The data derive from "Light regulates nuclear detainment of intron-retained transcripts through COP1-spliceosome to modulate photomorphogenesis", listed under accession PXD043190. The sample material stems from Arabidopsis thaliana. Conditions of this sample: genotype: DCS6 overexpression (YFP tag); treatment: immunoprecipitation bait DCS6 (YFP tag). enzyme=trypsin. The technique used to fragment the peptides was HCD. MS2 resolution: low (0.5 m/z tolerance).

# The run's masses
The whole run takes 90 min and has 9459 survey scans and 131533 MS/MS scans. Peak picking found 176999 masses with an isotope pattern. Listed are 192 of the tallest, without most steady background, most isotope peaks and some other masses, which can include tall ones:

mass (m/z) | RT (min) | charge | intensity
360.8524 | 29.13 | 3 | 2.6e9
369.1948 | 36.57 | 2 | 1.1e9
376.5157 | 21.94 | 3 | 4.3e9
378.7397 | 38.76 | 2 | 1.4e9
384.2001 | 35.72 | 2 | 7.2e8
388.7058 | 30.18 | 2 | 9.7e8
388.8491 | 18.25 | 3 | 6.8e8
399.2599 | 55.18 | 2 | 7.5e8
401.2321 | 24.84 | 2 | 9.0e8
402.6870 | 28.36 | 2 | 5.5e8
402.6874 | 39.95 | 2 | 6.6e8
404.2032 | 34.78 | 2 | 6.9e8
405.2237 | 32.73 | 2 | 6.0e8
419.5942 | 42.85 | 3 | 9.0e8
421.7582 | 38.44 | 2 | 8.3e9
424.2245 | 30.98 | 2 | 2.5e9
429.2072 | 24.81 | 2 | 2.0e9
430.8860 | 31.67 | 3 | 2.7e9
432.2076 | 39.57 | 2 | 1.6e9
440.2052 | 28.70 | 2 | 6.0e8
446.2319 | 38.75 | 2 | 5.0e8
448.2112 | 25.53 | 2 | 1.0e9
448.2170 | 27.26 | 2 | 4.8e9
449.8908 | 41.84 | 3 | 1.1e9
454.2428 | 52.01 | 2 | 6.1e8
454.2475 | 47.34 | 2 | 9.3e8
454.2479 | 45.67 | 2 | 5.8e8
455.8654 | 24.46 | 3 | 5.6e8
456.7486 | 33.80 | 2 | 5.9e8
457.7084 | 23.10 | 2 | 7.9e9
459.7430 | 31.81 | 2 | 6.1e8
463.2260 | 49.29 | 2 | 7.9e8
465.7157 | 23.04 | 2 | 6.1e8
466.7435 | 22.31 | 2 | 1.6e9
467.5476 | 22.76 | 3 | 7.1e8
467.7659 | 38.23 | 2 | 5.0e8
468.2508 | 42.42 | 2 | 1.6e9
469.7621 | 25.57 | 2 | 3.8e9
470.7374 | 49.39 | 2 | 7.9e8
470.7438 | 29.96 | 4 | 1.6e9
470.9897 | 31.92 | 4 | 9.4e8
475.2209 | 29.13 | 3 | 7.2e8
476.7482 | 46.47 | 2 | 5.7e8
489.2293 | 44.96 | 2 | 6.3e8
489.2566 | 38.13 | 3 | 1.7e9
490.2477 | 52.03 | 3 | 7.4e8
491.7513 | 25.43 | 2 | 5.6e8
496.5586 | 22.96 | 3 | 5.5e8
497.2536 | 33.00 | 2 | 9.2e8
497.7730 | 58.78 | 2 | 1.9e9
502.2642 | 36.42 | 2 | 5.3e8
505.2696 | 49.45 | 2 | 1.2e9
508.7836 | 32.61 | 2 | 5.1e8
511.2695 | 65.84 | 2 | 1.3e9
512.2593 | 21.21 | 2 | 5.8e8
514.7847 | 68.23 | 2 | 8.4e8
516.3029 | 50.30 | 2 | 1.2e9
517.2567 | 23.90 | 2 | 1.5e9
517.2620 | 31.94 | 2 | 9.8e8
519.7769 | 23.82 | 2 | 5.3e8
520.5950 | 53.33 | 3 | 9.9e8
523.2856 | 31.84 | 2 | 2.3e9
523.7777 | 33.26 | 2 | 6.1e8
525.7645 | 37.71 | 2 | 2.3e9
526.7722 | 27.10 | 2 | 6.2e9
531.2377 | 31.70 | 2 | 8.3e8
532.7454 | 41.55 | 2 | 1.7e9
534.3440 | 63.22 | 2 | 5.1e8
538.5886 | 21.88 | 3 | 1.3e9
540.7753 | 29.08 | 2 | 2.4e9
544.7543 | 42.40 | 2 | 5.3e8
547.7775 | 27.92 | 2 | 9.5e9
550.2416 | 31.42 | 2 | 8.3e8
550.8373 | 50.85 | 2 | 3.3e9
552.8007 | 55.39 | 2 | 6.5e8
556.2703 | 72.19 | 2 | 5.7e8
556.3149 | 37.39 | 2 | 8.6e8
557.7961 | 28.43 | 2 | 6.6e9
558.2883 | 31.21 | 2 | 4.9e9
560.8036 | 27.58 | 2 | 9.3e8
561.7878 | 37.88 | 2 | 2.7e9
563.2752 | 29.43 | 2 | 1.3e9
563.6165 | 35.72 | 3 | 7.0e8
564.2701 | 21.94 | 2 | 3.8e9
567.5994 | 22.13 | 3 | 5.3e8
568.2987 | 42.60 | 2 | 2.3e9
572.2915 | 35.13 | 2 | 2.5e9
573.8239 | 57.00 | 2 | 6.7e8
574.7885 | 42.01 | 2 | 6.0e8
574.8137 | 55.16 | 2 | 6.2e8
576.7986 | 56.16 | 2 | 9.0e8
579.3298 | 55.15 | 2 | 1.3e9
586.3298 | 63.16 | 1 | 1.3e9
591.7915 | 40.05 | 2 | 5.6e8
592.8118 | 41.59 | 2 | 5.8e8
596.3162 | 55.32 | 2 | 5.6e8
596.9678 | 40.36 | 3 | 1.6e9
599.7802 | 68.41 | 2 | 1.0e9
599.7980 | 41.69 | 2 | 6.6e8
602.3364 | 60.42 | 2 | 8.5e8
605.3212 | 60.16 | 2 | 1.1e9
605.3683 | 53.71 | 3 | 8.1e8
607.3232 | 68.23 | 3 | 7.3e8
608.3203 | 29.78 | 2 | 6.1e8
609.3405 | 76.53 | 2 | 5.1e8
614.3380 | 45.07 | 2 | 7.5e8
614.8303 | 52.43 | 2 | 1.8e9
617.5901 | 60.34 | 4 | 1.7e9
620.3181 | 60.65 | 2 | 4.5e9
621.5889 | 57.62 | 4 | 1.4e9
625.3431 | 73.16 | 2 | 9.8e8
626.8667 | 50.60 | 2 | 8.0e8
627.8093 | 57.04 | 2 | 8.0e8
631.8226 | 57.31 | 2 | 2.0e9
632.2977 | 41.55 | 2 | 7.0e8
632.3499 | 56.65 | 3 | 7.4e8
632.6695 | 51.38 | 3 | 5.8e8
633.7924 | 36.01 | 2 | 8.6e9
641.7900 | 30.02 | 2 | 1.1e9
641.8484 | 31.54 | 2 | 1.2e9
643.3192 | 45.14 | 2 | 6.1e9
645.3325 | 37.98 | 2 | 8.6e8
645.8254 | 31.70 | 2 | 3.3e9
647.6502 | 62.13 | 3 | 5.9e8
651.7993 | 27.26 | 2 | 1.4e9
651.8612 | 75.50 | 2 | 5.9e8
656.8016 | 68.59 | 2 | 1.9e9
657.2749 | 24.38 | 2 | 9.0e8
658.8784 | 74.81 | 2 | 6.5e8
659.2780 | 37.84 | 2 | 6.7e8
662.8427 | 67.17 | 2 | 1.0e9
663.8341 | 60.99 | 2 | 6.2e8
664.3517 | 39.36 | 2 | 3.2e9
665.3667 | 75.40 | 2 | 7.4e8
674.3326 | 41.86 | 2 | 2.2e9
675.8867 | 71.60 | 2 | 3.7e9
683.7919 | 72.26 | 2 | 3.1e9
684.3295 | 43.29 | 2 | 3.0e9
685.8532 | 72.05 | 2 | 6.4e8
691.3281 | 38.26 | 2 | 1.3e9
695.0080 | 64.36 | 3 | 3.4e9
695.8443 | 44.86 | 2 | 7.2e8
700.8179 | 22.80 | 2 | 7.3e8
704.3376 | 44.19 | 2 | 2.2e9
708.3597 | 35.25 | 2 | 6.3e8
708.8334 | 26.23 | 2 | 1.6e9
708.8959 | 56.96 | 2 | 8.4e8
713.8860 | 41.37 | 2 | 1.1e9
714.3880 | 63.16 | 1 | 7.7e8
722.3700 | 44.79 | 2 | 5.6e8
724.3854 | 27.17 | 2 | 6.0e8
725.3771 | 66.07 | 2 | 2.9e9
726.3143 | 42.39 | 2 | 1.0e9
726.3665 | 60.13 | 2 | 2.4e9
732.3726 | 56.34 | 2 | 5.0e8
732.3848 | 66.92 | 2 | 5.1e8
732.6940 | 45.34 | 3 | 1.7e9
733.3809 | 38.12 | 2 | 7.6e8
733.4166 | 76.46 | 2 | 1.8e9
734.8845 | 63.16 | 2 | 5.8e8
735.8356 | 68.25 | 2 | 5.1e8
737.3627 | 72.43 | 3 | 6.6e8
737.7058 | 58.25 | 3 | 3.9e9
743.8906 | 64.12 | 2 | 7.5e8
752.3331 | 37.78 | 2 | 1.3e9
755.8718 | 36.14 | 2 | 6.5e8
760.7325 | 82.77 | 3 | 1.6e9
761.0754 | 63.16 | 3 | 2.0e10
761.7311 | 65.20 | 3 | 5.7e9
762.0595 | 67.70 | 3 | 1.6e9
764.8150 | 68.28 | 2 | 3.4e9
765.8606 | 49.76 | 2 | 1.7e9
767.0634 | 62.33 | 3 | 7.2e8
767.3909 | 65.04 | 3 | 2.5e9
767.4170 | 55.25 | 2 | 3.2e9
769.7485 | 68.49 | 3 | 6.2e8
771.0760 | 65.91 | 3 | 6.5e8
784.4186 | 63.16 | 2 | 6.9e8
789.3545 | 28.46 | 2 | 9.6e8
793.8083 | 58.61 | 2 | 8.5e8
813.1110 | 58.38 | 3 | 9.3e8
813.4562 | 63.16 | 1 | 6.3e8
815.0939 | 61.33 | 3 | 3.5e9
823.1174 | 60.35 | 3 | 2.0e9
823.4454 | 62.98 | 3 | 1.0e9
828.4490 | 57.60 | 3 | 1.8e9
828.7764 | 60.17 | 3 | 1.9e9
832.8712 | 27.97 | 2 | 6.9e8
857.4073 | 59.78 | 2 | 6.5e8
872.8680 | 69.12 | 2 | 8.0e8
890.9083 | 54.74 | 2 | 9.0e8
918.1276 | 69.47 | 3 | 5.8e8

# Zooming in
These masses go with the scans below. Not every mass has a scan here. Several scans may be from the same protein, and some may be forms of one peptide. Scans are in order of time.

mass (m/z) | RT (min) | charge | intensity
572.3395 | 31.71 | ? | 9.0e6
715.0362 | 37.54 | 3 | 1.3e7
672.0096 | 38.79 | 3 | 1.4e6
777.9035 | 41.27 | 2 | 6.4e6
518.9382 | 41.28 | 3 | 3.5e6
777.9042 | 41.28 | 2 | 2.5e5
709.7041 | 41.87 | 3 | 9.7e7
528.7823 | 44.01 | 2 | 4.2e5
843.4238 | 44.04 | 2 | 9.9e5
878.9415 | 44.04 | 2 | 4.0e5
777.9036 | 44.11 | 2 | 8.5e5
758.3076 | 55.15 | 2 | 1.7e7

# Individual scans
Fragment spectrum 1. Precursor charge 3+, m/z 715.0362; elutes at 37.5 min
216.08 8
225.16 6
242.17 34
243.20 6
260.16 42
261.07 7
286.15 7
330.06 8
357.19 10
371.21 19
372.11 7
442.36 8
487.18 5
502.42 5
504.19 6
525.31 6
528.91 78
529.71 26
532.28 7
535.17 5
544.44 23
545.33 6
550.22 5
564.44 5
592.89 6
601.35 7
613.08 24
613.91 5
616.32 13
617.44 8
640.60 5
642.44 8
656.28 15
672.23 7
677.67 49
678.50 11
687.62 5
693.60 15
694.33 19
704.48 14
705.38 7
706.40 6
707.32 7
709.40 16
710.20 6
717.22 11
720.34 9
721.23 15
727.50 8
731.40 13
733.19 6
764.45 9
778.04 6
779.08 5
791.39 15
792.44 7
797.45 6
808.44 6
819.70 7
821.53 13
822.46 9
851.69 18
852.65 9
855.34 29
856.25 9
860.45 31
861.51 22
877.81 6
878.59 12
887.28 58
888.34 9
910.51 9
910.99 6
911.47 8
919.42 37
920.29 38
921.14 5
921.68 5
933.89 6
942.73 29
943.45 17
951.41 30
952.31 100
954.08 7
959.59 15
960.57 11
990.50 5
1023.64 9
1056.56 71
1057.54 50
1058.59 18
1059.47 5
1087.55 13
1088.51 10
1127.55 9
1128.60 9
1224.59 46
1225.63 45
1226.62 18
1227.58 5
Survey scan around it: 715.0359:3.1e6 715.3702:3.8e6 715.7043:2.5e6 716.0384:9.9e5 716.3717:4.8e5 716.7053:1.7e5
Annotated peaks: y2 at 260.16, y4 at 502.42, y5 at 616.32, y6 at 731.40, y7 at 860.45, y8 at 959.59, y9 at 1056.56, y9²⁺ at 528.91, y10 at 1127.55, y10²⁺ at 564.44, y11 at 1224.59, y11²⁺ at 613.08, y13²⁺ at 720.34, y14²⁺ at 778.04, y15²⁺ at 851.69, y16²⁺ at 887.28, y17²⁺ at 951.41, y18³⁺ at 677.67, b2 at 242.17, b3 at 371.21, b4 at 442.36, b7 at 791.39, b8 at 919.42, b10 at 1087.55, b10²⁺ at 544.44, b11²⁺ at 592.89, b12²⁺ at 642.44, b14²⁺ at 764.45, b15²⁺ at 821.53, b2-NH3 at 225.16, b17²⁺ or y17-H2O²⁺ at 942.73, precursor-H2O³⁺ at 709.40, b7 13C at 792.44, y8 13C at 960.57, y9 13C at 1057.54, b10 13C at 1088.51, y11 13C at 1225.63
First choice: LKEAM(ox)DSKPAPVEDNLELK
Certainty: 99%

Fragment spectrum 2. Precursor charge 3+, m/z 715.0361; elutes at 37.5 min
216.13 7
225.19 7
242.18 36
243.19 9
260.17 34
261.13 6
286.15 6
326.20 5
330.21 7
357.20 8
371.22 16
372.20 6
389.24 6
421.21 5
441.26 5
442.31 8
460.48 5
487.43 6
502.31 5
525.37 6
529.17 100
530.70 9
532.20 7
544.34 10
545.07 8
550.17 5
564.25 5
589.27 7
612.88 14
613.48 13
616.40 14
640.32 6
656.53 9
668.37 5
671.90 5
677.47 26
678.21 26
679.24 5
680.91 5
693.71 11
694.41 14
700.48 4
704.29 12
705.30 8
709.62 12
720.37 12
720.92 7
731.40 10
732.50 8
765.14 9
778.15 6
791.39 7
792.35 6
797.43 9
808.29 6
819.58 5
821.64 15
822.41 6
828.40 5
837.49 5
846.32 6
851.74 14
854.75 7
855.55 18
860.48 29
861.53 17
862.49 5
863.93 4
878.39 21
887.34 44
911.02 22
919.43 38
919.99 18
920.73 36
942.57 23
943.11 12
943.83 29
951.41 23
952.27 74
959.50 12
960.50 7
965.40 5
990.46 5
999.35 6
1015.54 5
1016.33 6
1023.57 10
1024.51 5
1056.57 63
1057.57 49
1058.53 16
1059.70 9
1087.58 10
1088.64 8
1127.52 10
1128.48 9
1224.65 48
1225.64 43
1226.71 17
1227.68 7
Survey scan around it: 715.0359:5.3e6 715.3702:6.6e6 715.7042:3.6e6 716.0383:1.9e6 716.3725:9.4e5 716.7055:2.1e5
Same precursor as scan 1 and at about the same time. Shared peaks include that scan's y10²⁺, y11, y11²⁺, y13²⁺, y14²⁺, y15²⁺, y16²⁺ and y17²⁺.
Annotated peaks: y2 at 260.17, y3 at 389.24, y4 at 502.31, y5 at 616.40, y6 at 731.40, y7 at 860.48, y8 at 959.50, y9 at 1056.57, y9²⁺ at 529.17, y10 at 1127.52, y10²⁺ at 564.25, y11 at 1224.65, y11²⁺ at 612.88, y13²⁺ at 720.37, y14²⁺ at 778.15, y15²⁺ at 851.74, y16²⁺ at 887.34, y17²⁺ at 951.41, y18²⁺ at 1015.54, b2 at 242.18, b3 at 371.22, b4 at 442.31, b5 at 589.27, b6 at 704.29, b7 at 791.39, b8 at 919.43, b10 at 1087.58, b10²⁺ at 544.34, b15²⁺ at 821.64, b2-NH3 at 225.19, b17²⁺ or y17-H2O²⁺ at 942.57, y7 13C at 861.53, y8 13C at 960.50, y9 13C at 1057.57, b10 13C at 1088.64, y11 13C at 1225.64
First choice: LKEAM(ox)DSKPAPVEDNLELK
Certainty: 99%

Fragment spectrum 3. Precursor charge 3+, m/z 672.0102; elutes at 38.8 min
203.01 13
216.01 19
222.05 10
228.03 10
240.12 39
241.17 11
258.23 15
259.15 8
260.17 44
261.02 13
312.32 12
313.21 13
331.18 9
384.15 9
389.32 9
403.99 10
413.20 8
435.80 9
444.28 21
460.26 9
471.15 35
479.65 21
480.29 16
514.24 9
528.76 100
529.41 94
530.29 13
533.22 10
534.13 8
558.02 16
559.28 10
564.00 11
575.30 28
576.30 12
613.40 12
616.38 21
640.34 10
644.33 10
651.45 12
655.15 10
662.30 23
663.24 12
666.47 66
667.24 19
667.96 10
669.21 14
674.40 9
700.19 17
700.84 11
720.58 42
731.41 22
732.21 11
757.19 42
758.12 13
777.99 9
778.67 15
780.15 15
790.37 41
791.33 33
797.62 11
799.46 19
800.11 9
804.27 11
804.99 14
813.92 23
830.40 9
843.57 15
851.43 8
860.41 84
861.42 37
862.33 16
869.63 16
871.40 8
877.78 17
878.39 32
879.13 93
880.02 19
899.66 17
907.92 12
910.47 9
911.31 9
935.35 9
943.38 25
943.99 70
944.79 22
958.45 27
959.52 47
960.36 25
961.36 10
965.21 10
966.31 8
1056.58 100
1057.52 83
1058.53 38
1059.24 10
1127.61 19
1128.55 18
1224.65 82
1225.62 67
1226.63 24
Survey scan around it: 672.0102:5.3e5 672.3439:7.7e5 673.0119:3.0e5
Against scan 2, the neutral mass is about 129.08 Da lighter. Shared peaks include that scan's y6, y7, y8, y9, y10, y11, y13²⁺ and y14²⁺. Moved by the same mass: scan 2's b5 to 460.26 (b4 here), b6 to 575.30 (b5 here), b7 to 662.30 (b6 here), b8 to 790.37 (b7 here), b10 to 958.45 (b9 here).
Annotated peaks: y2 at 260.17, y3 at 389.32, y5 at 616.38, y6 at 731.41, y7 at 860.41, y8 at 959.52, y9 at 1056.58, y10 at 1127.61, y11 at 1224.65, y13²⁺ at 720.58, y14²⁺ at 777.99, y15²⁺ at 843.57, y16²⁺ at 879.13, y17²⁺ at 943.38, b2 at 258.23, b4 at 460.26, b5 at 575.30, b6 at 662.30, b7 at 790.37, b8²⁺ at 444.28, b9 at 958.45, b9²⁺ at 479.65, b14²⁺ at 757.19, b16²⁺ at 878.39, b2-H2O at 240.12, y9²⁺ or b10²⁺ at 528.76, b5 13C at 576.30, b6 13C at 663.24, y7 13C at 861.42, y8 13C at 960.36, y9 13C at 1057.52, y11 13C at 1225.62
First choice: KEAMDSKPAPVEDNLELK
Certainty: 99%

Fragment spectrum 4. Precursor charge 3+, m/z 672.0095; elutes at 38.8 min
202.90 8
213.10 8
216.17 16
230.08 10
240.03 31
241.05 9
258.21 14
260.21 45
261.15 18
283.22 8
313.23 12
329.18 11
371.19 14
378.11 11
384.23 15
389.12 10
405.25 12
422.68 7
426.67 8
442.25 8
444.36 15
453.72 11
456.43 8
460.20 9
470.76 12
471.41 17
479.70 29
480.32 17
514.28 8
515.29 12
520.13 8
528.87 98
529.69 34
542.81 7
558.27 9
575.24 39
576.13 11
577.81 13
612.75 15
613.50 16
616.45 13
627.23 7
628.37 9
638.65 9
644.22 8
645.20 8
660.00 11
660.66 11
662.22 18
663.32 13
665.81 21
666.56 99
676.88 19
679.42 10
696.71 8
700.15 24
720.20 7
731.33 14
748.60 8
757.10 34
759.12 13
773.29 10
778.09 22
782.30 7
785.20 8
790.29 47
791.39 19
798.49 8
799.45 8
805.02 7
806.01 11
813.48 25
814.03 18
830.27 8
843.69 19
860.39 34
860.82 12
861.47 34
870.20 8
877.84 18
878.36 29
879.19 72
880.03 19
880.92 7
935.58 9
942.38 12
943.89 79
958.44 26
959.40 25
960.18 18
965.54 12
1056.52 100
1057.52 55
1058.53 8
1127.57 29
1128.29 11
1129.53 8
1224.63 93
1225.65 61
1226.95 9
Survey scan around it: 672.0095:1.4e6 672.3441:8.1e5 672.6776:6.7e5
Same precursor as scan 3 and at about the same time. Shared peaks include that scan's y7, y9, y10, y11, y13²⁺, y14²⁺, y15²⁺ and y16²⁺.
Annotated peaks: y2 at 260.21, y3 at 389.12, y5 at 616.45, y6 at 731.33, y7 at 860.39, y9 at 1056.52, y9²⁺ at 528.87, y10 at 1127.57, y11 at 1224.63, y11²⁺ at 612.75, y12²⁺ at 676.88, y13²⁺ at 720.20, y14²⁺ at 778.09, y15²⁺ at 843.69, y16²⁺ at 879.19, y17²⁺ at 943.89, b2 at 258.21, b3 at 329.18, b4 at 460.20, b5 at 575.24, b6 at 662.22, b7 at 790.29, b8²⁺ at 444.36, b9 at 958.44, b9²⁺ at 479.70, b11²⁺ at 577.81, b14²⁺ at 757.10, b15²⁺ at 813.48, b15³⁺ at 542.81, b16²⁺ at 877.84, y3-H2O at 371.19, b6-H2O at 644.22, b6-NH3 at 645.20, b7-NH3 at 773.29, b9-H2O²⁺ at 470.76, a2 at 230.08, b5 13C at 576.13, b7 13C at 791.39, y9 13C at 1057.52, y11 13C at 1225.65
First choice: KEAMDSKPAPVEDNLELK
Certainty: 99%

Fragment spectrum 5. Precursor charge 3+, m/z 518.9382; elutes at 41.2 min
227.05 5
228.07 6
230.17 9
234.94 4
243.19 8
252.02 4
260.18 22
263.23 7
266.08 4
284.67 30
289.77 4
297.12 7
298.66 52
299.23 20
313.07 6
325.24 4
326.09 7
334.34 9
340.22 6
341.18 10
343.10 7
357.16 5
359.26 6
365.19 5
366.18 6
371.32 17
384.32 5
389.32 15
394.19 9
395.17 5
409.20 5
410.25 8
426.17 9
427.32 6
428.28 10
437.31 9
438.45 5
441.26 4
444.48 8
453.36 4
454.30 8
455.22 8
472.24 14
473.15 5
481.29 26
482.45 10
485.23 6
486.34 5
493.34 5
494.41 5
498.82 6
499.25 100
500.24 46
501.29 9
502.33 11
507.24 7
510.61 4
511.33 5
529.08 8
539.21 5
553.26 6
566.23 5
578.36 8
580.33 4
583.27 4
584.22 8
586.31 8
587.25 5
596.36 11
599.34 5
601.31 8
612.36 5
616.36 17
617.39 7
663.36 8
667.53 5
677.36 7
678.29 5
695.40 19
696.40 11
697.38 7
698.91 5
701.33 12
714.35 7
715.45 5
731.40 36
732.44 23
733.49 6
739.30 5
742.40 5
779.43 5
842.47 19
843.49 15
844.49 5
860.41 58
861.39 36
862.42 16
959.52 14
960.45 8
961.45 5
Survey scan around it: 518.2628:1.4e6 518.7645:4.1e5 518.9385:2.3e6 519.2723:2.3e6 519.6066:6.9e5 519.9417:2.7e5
Against scan 4, this peptide measures about 459.21 Da lighter. Shared peaks include that scan's y2, y3, y5, y6, y7 and y9²⁺. Moved by the same mass: that scan's b9 to 499.25 (b5 here).
Annotated peaks: y2 at 260.18, y3 at 389.32, y4 at 502.33, y5 at 616.36, y6 at 731.40, y7 at 860.41, y8 at 959.52, y9²⁺ at 529.08, b4 at 428.28, b5 at 499.25, b6 at 596.36, b6²⁺ at 298.66, b7 at 695.40, y7-H2O at 842.47, b4-H2O at 410.25, b5-H2O at 481.29, b6-H2O at 578.36, b5-H2O 13C at 482.45, b5 13C at 500.24, y5 13C at 617.39, b7 13C at 696.40, y7 13C at 861.39, y8 13C at 960.45
First choice: DSKPAPVEDNLELK
Certainty: 99%

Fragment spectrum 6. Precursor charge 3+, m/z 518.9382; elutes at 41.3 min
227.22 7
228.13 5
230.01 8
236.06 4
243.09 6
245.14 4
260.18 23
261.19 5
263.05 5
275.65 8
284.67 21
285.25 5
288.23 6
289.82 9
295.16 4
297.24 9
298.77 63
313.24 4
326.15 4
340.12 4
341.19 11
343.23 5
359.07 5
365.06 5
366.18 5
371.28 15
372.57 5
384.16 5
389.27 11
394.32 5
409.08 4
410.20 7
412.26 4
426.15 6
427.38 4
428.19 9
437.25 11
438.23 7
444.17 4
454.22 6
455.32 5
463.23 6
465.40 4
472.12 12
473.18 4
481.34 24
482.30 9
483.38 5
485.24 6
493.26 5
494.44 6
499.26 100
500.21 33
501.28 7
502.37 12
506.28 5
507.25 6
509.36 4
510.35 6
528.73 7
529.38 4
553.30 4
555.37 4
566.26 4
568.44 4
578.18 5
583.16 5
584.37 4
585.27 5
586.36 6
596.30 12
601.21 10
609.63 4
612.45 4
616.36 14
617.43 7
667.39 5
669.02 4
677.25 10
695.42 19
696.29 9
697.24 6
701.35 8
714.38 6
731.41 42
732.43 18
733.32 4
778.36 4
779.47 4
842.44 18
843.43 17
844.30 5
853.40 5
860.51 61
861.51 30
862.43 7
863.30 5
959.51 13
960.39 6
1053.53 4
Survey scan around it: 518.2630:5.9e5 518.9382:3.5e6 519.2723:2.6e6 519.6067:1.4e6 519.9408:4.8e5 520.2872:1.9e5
The same precursor as scan 5 and at about the same time. Shared peaks include scan 5's b7, y2, y3, y4, y5, y6, y7 and y8.
Annotated peaks: y2 at 260.18, y3 at 389.27, y4 at 502.37, y5 at 616.36, y6 at 731.41, y7 at 860.51, y8 at 959.51, b4 at 428.19, b5 at 499.26, b6 at 596.30, b6²⁺ at 298.77, b7 at 695.42, b10 at 1053.53, y3-H2O at 371.28, y6-NH3 at 714.38, y7-H2O at 842.44, b4-H2O at 410.20, b5 13C at 500.21, y5 13C at 617.43, b7 13C at 696.29, y6 13C at 732.43, y7 13C at 861.51, y8 13C at 960.39
First choice: DSKPAPVEDNLELK
Certainty: 99%

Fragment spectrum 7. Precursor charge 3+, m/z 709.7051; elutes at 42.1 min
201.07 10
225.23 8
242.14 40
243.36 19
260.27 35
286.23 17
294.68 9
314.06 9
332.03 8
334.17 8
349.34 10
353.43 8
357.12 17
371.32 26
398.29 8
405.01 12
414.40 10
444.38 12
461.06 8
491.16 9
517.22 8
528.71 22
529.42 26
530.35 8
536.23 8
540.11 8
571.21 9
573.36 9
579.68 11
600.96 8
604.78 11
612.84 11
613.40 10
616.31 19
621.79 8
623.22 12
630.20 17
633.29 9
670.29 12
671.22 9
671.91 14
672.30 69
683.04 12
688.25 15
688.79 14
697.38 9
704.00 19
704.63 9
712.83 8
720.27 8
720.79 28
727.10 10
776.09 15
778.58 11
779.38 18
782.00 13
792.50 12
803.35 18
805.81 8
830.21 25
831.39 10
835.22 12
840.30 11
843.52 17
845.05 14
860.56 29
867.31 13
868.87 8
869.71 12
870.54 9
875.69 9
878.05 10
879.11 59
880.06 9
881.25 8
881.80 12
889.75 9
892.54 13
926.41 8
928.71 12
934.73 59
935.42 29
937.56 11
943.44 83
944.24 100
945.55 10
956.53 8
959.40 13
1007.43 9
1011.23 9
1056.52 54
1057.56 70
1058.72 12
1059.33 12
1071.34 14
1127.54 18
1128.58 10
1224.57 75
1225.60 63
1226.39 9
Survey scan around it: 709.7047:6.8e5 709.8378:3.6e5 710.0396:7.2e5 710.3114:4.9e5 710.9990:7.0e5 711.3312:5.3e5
Compared with scan 2, this peptide measures about 15.99 Da lighter. The peaks in common include scan 2's y5, y8, y9, y9²⁺, y10, y11, y11²⁺ and y13²⁺. Shifted by that mass, divided by the ion's charge: that scan's b5 to 573.36, b6 to 688.25, b10²⁺ to 536.23, y15²⁺ to 843.52, y16²⁺ to 879.11.
Annotated peaks: y2 at 260.27, y5 at 616.31, y8 at 959.40, y9 at 1056.52, y9²⁺ at 528.71, y10 at 1127.54, y11 at 1224.57, y11²⁺ at 612.84, y13²⁺ at 720.27, y15²⁺ at 843.52, y16²⁺ at 879.11, y17²⁺ at 943.44, y18²⁺ at 1007.43, y18³⁺ at 672.30, b2 at 242.14, b5 at 573.36, b6 at 688.25, b9³⁺ at 334.17, b10²⁺ at 536.23, b17²⁺ at 934.73, b2-NH3 at 225.23, b6-H2O at 670.29, precursor-H2O³⁺ at 704.00, y10 13C at 1128.58, y11 13C at 1225.60
First choice: LKEAMDSKPAPVEDNLELK
Certainty: 99%

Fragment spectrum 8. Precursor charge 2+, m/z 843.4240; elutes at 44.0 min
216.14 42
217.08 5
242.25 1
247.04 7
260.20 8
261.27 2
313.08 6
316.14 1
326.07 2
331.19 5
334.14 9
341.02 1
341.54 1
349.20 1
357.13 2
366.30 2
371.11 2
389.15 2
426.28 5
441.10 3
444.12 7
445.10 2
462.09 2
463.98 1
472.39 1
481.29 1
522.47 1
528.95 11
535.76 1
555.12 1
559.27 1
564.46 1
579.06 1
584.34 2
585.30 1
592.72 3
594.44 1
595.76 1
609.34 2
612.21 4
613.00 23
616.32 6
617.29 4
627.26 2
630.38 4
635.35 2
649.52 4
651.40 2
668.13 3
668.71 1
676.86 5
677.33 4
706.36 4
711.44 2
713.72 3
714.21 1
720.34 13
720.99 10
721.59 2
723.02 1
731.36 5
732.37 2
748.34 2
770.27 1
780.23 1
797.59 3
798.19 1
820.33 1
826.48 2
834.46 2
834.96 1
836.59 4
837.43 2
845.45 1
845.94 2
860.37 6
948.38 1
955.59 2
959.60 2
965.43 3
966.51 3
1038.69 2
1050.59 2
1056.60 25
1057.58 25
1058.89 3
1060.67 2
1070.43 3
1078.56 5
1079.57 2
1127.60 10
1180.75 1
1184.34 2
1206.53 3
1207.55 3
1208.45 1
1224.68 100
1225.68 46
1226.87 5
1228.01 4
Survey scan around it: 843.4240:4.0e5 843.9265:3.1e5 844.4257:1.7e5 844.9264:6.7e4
Against scan 5, this peptide measures about 131.04 Da heavier. The peaks in common include that scan's y2, y5, y6, y7, y8 and y9²⁺. Moved by the same mass: scan 5's b5 to 630.38 (b6 here).
Annotated peaks: y2 at 260.20, y5 at 616.32, y6 at 731.36, y7 at 860.37, y8 at 959.60, y9 at 1056.60, y9²⁺ at 528.95, y10 at 1127.60, y11 at 1224.68, y11²⁺ at 613.00, y12²⁺ at 676.86, y13²⁺ at 720.34, b2 at 247.04, b3 at 334.14, b4 at 462.09, b6 at 630.38, b10 at 1070.43, y11-NH3 at 1207.55, b4-H2O at 444.12, b6-H2O at 612.21, y6 13C at 732.37, y11-NH3 13C at 1208.45, y11 13C at 1225.68
First choice: MDSKPAPVEDNLELK
Certainty: 99%

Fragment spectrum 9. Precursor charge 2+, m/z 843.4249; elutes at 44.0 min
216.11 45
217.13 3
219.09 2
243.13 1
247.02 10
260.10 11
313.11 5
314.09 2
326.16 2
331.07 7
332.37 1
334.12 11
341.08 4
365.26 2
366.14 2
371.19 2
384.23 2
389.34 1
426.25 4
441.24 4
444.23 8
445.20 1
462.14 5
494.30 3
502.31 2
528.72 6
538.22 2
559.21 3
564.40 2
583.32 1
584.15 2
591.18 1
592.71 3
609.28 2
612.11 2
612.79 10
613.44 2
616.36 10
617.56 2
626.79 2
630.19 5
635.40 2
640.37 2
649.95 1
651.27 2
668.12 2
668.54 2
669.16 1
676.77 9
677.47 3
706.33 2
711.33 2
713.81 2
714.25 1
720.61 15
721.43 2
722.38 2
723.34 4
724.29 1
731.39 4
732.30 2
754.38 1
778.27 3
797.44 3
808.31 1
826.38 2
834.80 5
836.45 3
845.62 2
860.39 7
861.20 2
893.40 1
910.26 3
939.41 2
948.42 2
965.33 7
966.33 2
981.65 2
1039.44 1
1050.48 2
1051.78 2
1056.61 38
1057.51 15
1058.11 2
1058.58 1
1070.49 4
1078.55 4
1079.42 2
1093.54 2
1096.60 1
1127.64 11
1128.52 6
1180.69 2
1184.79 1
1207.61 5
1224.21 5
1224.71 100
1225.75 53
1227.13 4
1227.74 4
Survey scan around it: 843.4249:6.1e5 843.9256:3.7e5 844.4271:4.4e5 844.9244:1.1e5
The same precursor as scan 8 and at about the same time. Recurring here: that scan's y6, y7, y9, y10, y11, y11²⁺, y12²⁺ and y13²⁺.
Annotated peaks: y2 at 260.10, y4 at 502.31, y5 at 616.36, y6 at 731.39, y7 at 860.39, y9 at 1056.61, y10 at 1127.64, y11 at 1224.71, y11²⁺ at 612.79, y12²⁺ at 676.77, y13²⁺ at 720.61, b2 at 247.02, b3 at 334.12, b4 at 462.14, b5 at 559.21, b6 at 630.19, b8 at 826.38, b10 at 1070.49, y3-H2O at 371.19, y11-NH3 at 1207.61, b4-H2O at 444.23, b6-H2O at 612.11, y6 13C at 732.30, y7 13C at 861.20, y9 13C at 1057.51, y10 13C at 1128.52, y11 13C at 1225.75
First choice: MDSKPAPVEDNLELK
Certainty: 99%

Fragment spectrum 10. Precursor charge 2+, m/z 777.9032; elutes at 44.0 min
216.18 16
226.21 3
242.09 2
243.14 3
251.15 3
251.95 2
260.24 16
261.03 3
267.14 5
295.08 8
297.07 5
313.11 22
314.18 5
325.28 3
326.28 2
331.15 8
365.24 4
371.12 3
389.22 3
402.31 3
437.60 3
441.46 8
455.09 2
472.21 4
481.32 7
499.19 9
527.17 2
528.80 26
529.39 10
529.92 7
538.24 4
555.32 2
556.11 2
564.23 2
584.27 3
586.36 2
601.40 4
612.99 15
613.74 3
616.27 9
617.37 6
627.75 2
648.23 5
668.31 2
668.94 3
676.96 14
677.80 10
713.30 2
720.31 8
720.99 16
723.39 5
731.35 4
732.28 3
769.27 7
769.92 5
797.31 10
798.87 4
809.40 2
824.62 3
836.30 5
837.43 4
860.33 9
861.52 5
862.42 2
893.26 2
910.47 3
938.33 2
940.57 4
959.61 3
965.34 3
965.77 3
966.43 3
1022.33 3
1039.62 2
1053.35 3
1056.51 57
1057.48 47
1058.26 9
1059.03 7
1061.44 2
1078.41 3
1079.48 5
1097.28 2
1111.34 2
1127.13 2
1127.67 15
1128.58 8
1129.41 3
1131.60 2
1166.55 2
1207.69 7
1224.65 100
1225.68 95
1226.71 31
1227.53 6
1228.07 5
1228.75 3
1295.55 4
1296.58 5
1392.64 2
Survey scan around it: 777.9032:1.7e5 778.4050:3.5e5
The same neutral mass as scan 5, at another charge, but 3 min later. Shared peaks include that scan's b5, y2, y3, y5, y6, y7 and y9²⁺.
Annotated peaks: y2 at 260.24, y3 at 389.22, y5 at 616.27, y6 at 731.35, y7 at 860.33, y9 at 1056.51, y9²⁺ at 528.80, y10 at 1127.67, y11 at 1224.65, y11²⁺ at 612.99, y12²⁺ at 676.96, b3 at 331.15, b5 at 499.19, b11 at 1166.55, b12 at 1295.55, y2-NH3 at 243.14, y11-NH3 at 1207.69, b3-H2O at 313.11, y7 13C at 861.52, y9 13C at 1057.48, y10 13C at 1128.58, y11 13C at 1225.68
First choice: DSKPAPVEDNLELK
Certainty: 99%

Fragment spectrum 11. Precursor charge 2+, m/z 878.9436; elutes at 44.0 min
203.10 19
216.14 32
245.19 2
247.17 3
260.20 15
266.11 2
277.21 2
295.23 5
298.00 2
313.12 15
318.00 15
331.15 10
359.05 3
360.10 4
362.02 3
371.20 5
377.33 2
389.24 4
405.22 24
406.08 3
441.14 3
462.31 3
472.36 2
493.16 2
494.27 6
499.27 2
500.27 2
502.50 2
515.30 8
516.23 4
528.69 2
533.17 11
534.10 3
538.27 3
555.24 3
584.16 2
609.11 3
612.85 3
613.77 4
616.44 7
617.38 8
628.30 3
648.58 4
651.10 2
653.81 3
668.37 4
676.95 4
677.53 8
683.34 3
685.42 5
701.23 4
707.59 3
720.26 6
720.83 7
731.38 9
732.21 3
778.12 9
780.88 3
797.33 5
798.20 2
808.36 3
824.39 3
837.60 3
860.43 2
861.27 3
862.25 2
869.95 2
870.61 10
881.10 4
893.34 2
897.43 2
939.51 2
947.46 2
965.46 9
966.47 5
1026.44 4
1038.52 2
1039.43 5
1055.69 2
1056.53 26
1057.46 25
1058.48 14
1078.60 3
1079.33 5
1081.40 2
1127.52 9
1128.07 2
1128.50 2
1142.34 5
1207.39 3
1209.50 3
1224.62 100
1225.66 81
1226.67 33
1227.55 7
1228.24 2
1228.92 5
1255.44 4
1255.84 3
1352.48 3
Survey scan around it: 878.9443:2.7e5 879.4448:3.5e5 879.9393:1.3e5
Relative to scan 9, this peptide measures about 71.04 Da heavier. The two peak together, so the shorter may have broken off the longer in the ion source. Shared peaks include scan 9's y2, y5, y6, y7, y9, y10, y11 and y11²⁺. Moved by the same mass: that scan's b2 to 318.00 (b3 here), b3 to 405.22 (b4 here), b4 to 533.17 (b5 here), b6 to 701.23 (b7 here), b8 to 897.43 (b9 here).
Annotated peaks: y2 at 260.20, y3 at 389.24, y5 at 616.44, y6 at 731.38, y7 at 860.43, y9 at 1056.53, y10 at 1127.52, y11 at 1224.62, y11²⁺ at 612.85, y14²⁺ at 778.12, b2 at 203.10, b3 at 318.00, b4 at 405.22, b5 at 533.17, b7 at 701.23, b9 at 897.43, b10 at 1026.44, y3-H2O at 371.20, y9-H2O at 1038.52, b5-H2O at 515.30, b7-H2O at 683.34, b4 13C at 406.08, b5 13C at 534.10, y6 13C at 732.21, y11 13C at 1225.66
First choice: AMDSKPAPVEDNLELK
Certainty: 99%

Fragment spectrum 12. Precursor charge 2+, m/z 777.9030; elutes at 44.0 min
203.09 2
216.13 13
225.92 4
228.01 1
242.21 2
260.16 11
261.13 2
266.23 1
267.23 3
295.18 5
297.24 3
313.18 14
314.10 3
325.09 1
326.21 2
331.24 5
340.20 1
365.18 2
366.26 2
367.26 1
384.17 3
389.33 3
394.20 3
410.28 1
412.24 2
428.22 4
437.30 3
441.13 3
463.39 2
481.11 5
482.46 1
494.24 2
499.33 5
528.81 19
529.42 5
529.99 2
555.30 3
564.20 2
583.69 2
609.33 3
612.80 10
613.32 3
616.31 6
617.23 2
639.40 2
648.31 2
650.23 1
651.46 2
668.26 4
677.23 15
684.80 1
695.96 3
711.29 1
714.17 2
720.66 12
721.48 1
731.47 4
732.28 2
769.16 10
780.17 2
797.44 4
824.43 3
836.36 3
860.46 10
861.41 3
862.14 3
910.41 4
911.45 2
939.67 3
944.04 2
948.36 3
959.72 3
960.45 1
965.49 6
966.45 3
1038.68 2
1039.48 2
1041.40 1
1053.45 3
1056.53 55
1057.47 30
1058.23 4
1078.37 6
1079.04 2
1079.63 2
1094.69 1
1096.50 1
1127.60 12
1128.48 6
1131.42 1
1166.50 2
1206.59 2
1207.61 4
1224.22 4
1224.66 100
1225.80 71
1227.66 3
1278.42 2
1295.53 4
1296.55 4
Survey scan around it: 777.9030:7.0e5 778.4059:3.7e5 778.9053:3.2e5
The same precursor as scan 10 and at about the same time. Recurring here: scan 10's y5, y6, y7, y9, y9²⁺, y10, y11 and y11²⁺.
Annotated peaks: y2 at 260.16, y3 at 389.33, y5 at 616.31, y6 at 731.47, y7 at 860.46, y9 at 1056.53, y9²⁺ at 528.81, y10 at 1127.60, y11 at 1224.66, y11²⁺ at 612.80, y13²⁺ at 720.66, b3 at 331.24, b4 at 428.22, b5 at 499.33, b8 at 824.43, b10 at 1053.45, b11 at 1166.50, b12 at 1295.53, y2-H2O at 242.21, y9-NH3 at 1039.48, y11-H2O at 1206.59, y11-NH3 at 1207.61, b3-H2O at 313.18, y12²⁺ or b7-H2O at 677.23, precursor-H2O²⁺ at 769.16, y5 13C at 617.23, y6 13C at 732.28, y7 13C at 861.41, y9 13C at 1057.47, y10 13C at 1128.48, y11 13C at 1225.80
First choice: DSKPAPVEDNLELK
Certainty: 99%

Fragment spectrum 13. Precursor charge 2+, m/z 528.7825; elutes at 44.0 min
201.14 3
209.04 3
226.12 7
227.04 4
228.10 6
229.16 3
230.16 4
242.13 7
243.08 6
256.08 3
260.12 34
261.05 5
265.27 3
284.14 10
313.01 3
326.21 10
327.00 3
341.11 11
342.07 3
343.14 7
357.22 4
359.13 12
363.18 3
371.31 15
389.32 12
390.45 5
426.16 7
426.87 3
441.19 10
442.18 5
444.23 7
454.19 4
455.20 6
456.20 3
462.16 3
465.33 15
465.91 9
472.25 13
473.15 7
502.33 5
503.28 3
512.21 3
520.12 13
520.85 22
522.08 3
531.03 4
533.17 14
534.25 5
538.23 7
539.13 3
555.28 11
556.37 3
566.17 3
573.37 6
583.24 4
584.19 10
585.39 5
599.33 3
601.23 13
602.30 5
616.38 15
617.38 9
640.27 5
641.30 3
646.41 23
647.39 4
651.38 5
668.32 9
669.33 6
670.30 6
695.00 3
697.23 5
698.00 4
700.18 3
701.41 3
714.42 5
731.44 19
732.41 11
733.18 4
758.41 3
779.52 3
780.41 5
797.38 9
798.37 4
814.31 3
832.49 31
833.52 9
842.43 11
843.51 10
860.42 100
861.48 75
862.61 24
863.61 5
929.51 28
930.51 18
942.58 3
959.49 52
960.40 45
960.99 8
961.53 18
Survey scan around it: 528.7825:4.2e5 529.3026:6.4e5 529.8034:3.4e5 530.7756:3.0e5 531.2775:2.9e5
Compared with scan 12, the neutral mass is about 498.24 Da lighter. Recurring here: that scan's y2, y3, y5, y6 and y7. Shifted by that mass: that scan's b8 to 326.21 (b3 here), b10 to 555.28 (b5 here), b11 to 668.32 (b6 here), b12 to 797.38 (b7 here).
Annotated peaks: y2 at 260.12, y3 at 389.32, y4 at 502.33, y5 at 616.38, y6 at 731.44, y7 at 860.42, y8 at 959.49, b3 at 326.21, b4 at 441.19, b5 at 555.28, b6 at 668.32, b7 at 797.38, y3-H2O at 371.31, y5-NH3 at 599.33, y6-NH3 at 714.42, y7-H2O at 842.43, b5-NH3 at 538.23, b6-NH3 at 651.38, b7-NH3 at 780.41, b5-NH3 13C at 539.13, b5 13C at 556.37, y6 13C at 732.41, b7 13C at 798.37
First choice: PVEDNLELK
Certainty: 99%

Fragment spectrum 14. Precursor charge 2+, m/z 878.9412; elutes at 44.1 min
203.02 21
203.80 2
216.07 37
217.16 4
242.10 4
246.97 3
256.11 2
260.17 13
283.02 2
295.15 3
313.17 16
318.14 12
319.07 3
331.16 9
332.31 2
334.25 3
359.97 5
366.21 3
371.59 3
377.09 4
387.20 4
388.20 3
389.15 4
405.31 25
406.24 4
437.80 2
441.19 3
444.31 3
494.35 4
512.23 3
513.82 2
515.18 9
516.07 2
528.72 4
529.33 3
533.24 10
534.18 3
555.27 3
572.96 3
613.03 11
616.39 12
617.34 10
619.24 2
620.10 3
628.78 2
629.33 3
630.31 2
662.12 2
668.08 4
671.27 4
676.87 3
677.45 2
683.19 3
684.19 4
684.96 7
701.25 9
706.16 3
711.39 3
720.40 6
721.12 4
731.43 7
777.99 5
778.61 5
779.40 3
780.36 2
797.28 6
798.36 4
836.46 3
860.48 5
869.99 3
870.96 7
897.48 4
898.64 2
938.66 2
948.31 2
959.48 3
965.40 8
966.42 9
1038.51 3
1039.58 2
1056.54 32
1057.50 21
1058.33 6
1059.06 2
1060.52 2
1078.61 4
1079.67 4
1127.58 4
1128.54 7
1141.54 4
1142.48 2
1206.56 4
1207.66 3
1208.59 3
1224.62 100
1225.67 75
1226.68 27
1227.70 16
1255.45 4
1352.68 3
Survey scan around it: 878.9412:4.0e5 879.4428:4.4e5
Same precursor as scan 11 and at about the same time. Recurring here: scan 11's y3, y5, y6, y7, y9, y10, y11 and y11²⁺.
Annotated peaks: y2 at 260.17, y3 at 389.15, y5 at 616.39, y6 at 731.43, y7 at 860.48, y8 at 959.48, y9 at 1056.54, y10 at 1127.58, y11 at 1224.62, y11²⁺ at 613.03, y12 at 1352.68, b2 at 203.02, b3 at 318.14, b4 at 405.31, b5 at 533.24, b6 at 630.31, b7 at 701.25, b9 at 897.48, b11 at 1141.54, y9-H2O at 1038.51, y11-H2O at 1206.56, b4-H2O at 387.20, b5-H2O at 515.18, b8-H2O at 780.36, a4 at 377.09, b4 13C at 406.24, b5-H2O 13C at 516.07, b5 13C at 534.18, b9 13C at 898.64, y9 13C at 1057.50, b11 13C at 1142.48, y11 13C at 1225.67
First choice: AMDSKPAPVEDNLELK
Certainty: 99%

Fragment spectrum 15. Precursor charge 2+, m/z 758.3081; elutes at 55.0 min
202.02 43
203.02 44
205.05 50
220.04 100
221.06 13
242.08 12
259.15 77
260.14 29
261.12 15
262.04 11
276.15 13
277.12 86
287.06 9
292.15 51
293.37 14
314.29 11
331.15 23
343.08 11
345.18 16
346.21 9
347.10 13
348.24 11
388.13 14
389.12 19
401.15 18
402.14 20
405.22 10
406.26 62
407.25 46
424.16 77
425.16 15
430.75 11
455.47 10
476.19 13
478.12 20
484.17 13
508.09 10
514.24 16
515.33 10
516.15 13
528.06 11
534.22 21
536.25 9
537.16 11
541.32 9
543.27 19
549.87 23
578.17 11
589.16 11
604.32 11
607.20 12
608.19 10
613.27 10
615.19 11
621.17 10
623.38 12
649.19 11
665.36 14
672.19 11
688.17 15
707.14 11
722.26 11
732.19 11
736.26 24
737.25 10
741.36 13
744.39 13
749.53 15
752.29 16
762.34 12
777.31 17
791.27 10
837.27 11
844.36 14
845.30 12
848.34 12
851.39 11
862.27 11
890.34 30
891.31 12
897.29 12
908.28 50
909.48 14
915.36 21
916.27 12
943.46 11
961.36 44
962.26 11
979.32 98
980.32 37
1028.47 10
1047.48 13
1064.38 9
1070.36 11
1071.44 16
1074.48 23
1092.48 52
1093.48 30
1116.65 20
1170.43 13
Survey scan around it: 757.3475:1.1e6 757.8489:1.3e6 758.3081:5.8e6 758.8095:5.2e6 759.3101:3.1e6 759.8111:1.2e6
Annotated peaks: y2 at 220.04, y3 at 277.12, y4 at 424.16, y5 at 537.16, b3 at 276.15, b4 at 347.10, b5 at 478.12, b6 at 607.20, b7 at 736.26, b9 at 908.28, b10 at 979.32, b11 at 1092.48, y2-NH3 at 203.02, y8-H2O at 762.34, b6-H2O at 589.16, b10-H2O at 961.36, precursor-H2O²⁺ at 749.53, y4 13C at 425.16, b7 13C at 737.25, b10-H2O 13C at 962.26, b10 13C at 980.32, b11 13C at 1093.48
First choice: AM(ox)GAMEEGDAIFGSN
Certainty: 85%
Close rivals: AMGAM(ox)EEGDAIFGSN, 15%

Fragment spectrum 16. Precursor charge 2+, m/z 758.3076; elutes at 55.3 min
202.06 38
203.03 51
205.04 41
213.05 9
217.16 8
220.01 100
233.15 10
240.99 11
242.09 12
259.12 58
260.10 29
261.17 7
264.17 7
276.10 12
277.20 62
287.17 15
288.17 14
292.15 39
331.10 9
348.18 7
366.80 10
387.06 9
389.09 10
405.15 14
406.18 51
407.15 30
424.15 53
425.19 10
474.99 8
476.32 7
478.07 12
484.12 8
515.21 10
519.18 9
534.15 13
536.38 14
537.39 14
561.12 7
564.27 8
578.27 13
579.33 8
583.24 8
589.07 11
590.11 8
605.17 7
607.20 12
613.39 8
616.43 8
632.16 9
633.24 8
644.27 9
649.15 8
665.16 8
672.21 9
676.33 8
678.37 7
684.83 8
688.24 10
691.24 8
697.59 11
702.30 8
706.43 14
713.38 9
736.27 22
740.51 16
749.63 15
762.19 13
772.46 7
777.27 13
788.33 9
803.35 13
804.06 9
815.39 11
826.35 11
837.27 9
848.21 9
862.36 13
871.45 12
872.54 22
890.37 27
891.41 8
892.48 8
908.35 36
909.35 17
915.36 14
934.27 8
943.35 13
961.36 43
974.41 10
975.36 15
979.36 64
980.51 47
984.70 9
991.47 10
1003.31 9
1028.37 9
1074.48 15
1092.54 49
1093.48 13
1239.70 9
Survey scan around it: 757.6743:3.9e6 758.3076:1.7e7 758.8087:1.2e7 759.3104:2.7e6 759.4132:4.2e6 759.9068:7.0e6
The same precursor as scan 15 and at about the same time. Shared peaks include scan 15's b7, b9, b10, b11, y2, y3, y4 and y5.
Annotated peaks: y2 at 220.01, y3 at 277.20, y4 at 424.15, y5 at 537.39, b3 at 276.10, b5 at 478.07, b6 at 607.20, b7 at 736.27, b9 at 908.35, b10 at 979.36, b11 at 1092.54, y2-NH3 at 203.03, y4-H2O at 406.18, b9-H2O at 890.37, b10-H2O at 961.36, b11-H2O at 1074.48, y4 13C at 425.19, b10 13C at 980.51, b11 13C at 1093.48
First choice: AM(ox)GAMEEGDAIFGSN
Certainty: 60%
Close rivals: AMGAM(ox)EEGDAIFGSN, 40%

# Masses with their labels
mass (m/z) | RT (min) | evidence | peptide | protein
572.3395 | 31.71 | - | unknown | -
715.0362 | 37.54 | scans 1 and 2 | LKEAM(ox)DSKPAPVEDNLELK | CTN
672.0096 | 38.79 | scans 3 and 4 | KEAMDSKPAPVEDNLELK | CTN
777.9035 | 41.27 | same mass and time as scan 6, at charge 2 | DSKPAPVEDNLELK | CTN
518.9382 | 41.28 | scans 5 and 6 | DSKPAPVEDNLELK | CTN
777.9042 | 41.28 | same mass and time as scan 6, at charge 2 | DSKPAPVEDNLELK | CTN
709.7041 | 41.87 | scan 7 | LKEAMDSKPAPVEDNLELK | CTN
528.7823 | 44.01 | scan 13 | PVEDNLELK | CTN
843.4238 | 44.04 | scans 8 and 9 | MDSKPAPVEDNLELK | CTN
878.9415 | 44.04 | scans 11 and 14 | AMDSKPAPVEDNLELK | CTN
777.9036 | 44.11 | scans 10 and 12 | DSKPAPVEDNLELK | CTN
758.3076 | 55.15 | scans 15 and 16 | AM(ox)GAMEEGDAIFGSN (site uncertain) | CTN

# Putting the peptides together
- Scans 1, 2, 3, 4, 5, 6, 7, 8, 9, 10, 11, 12, 13, 14, 15 and 16: 7 peptides of Splicing factor Cactin (CTN, F4I2J8). These scans cover residues 544-562 and 566-580 of its 716 residues.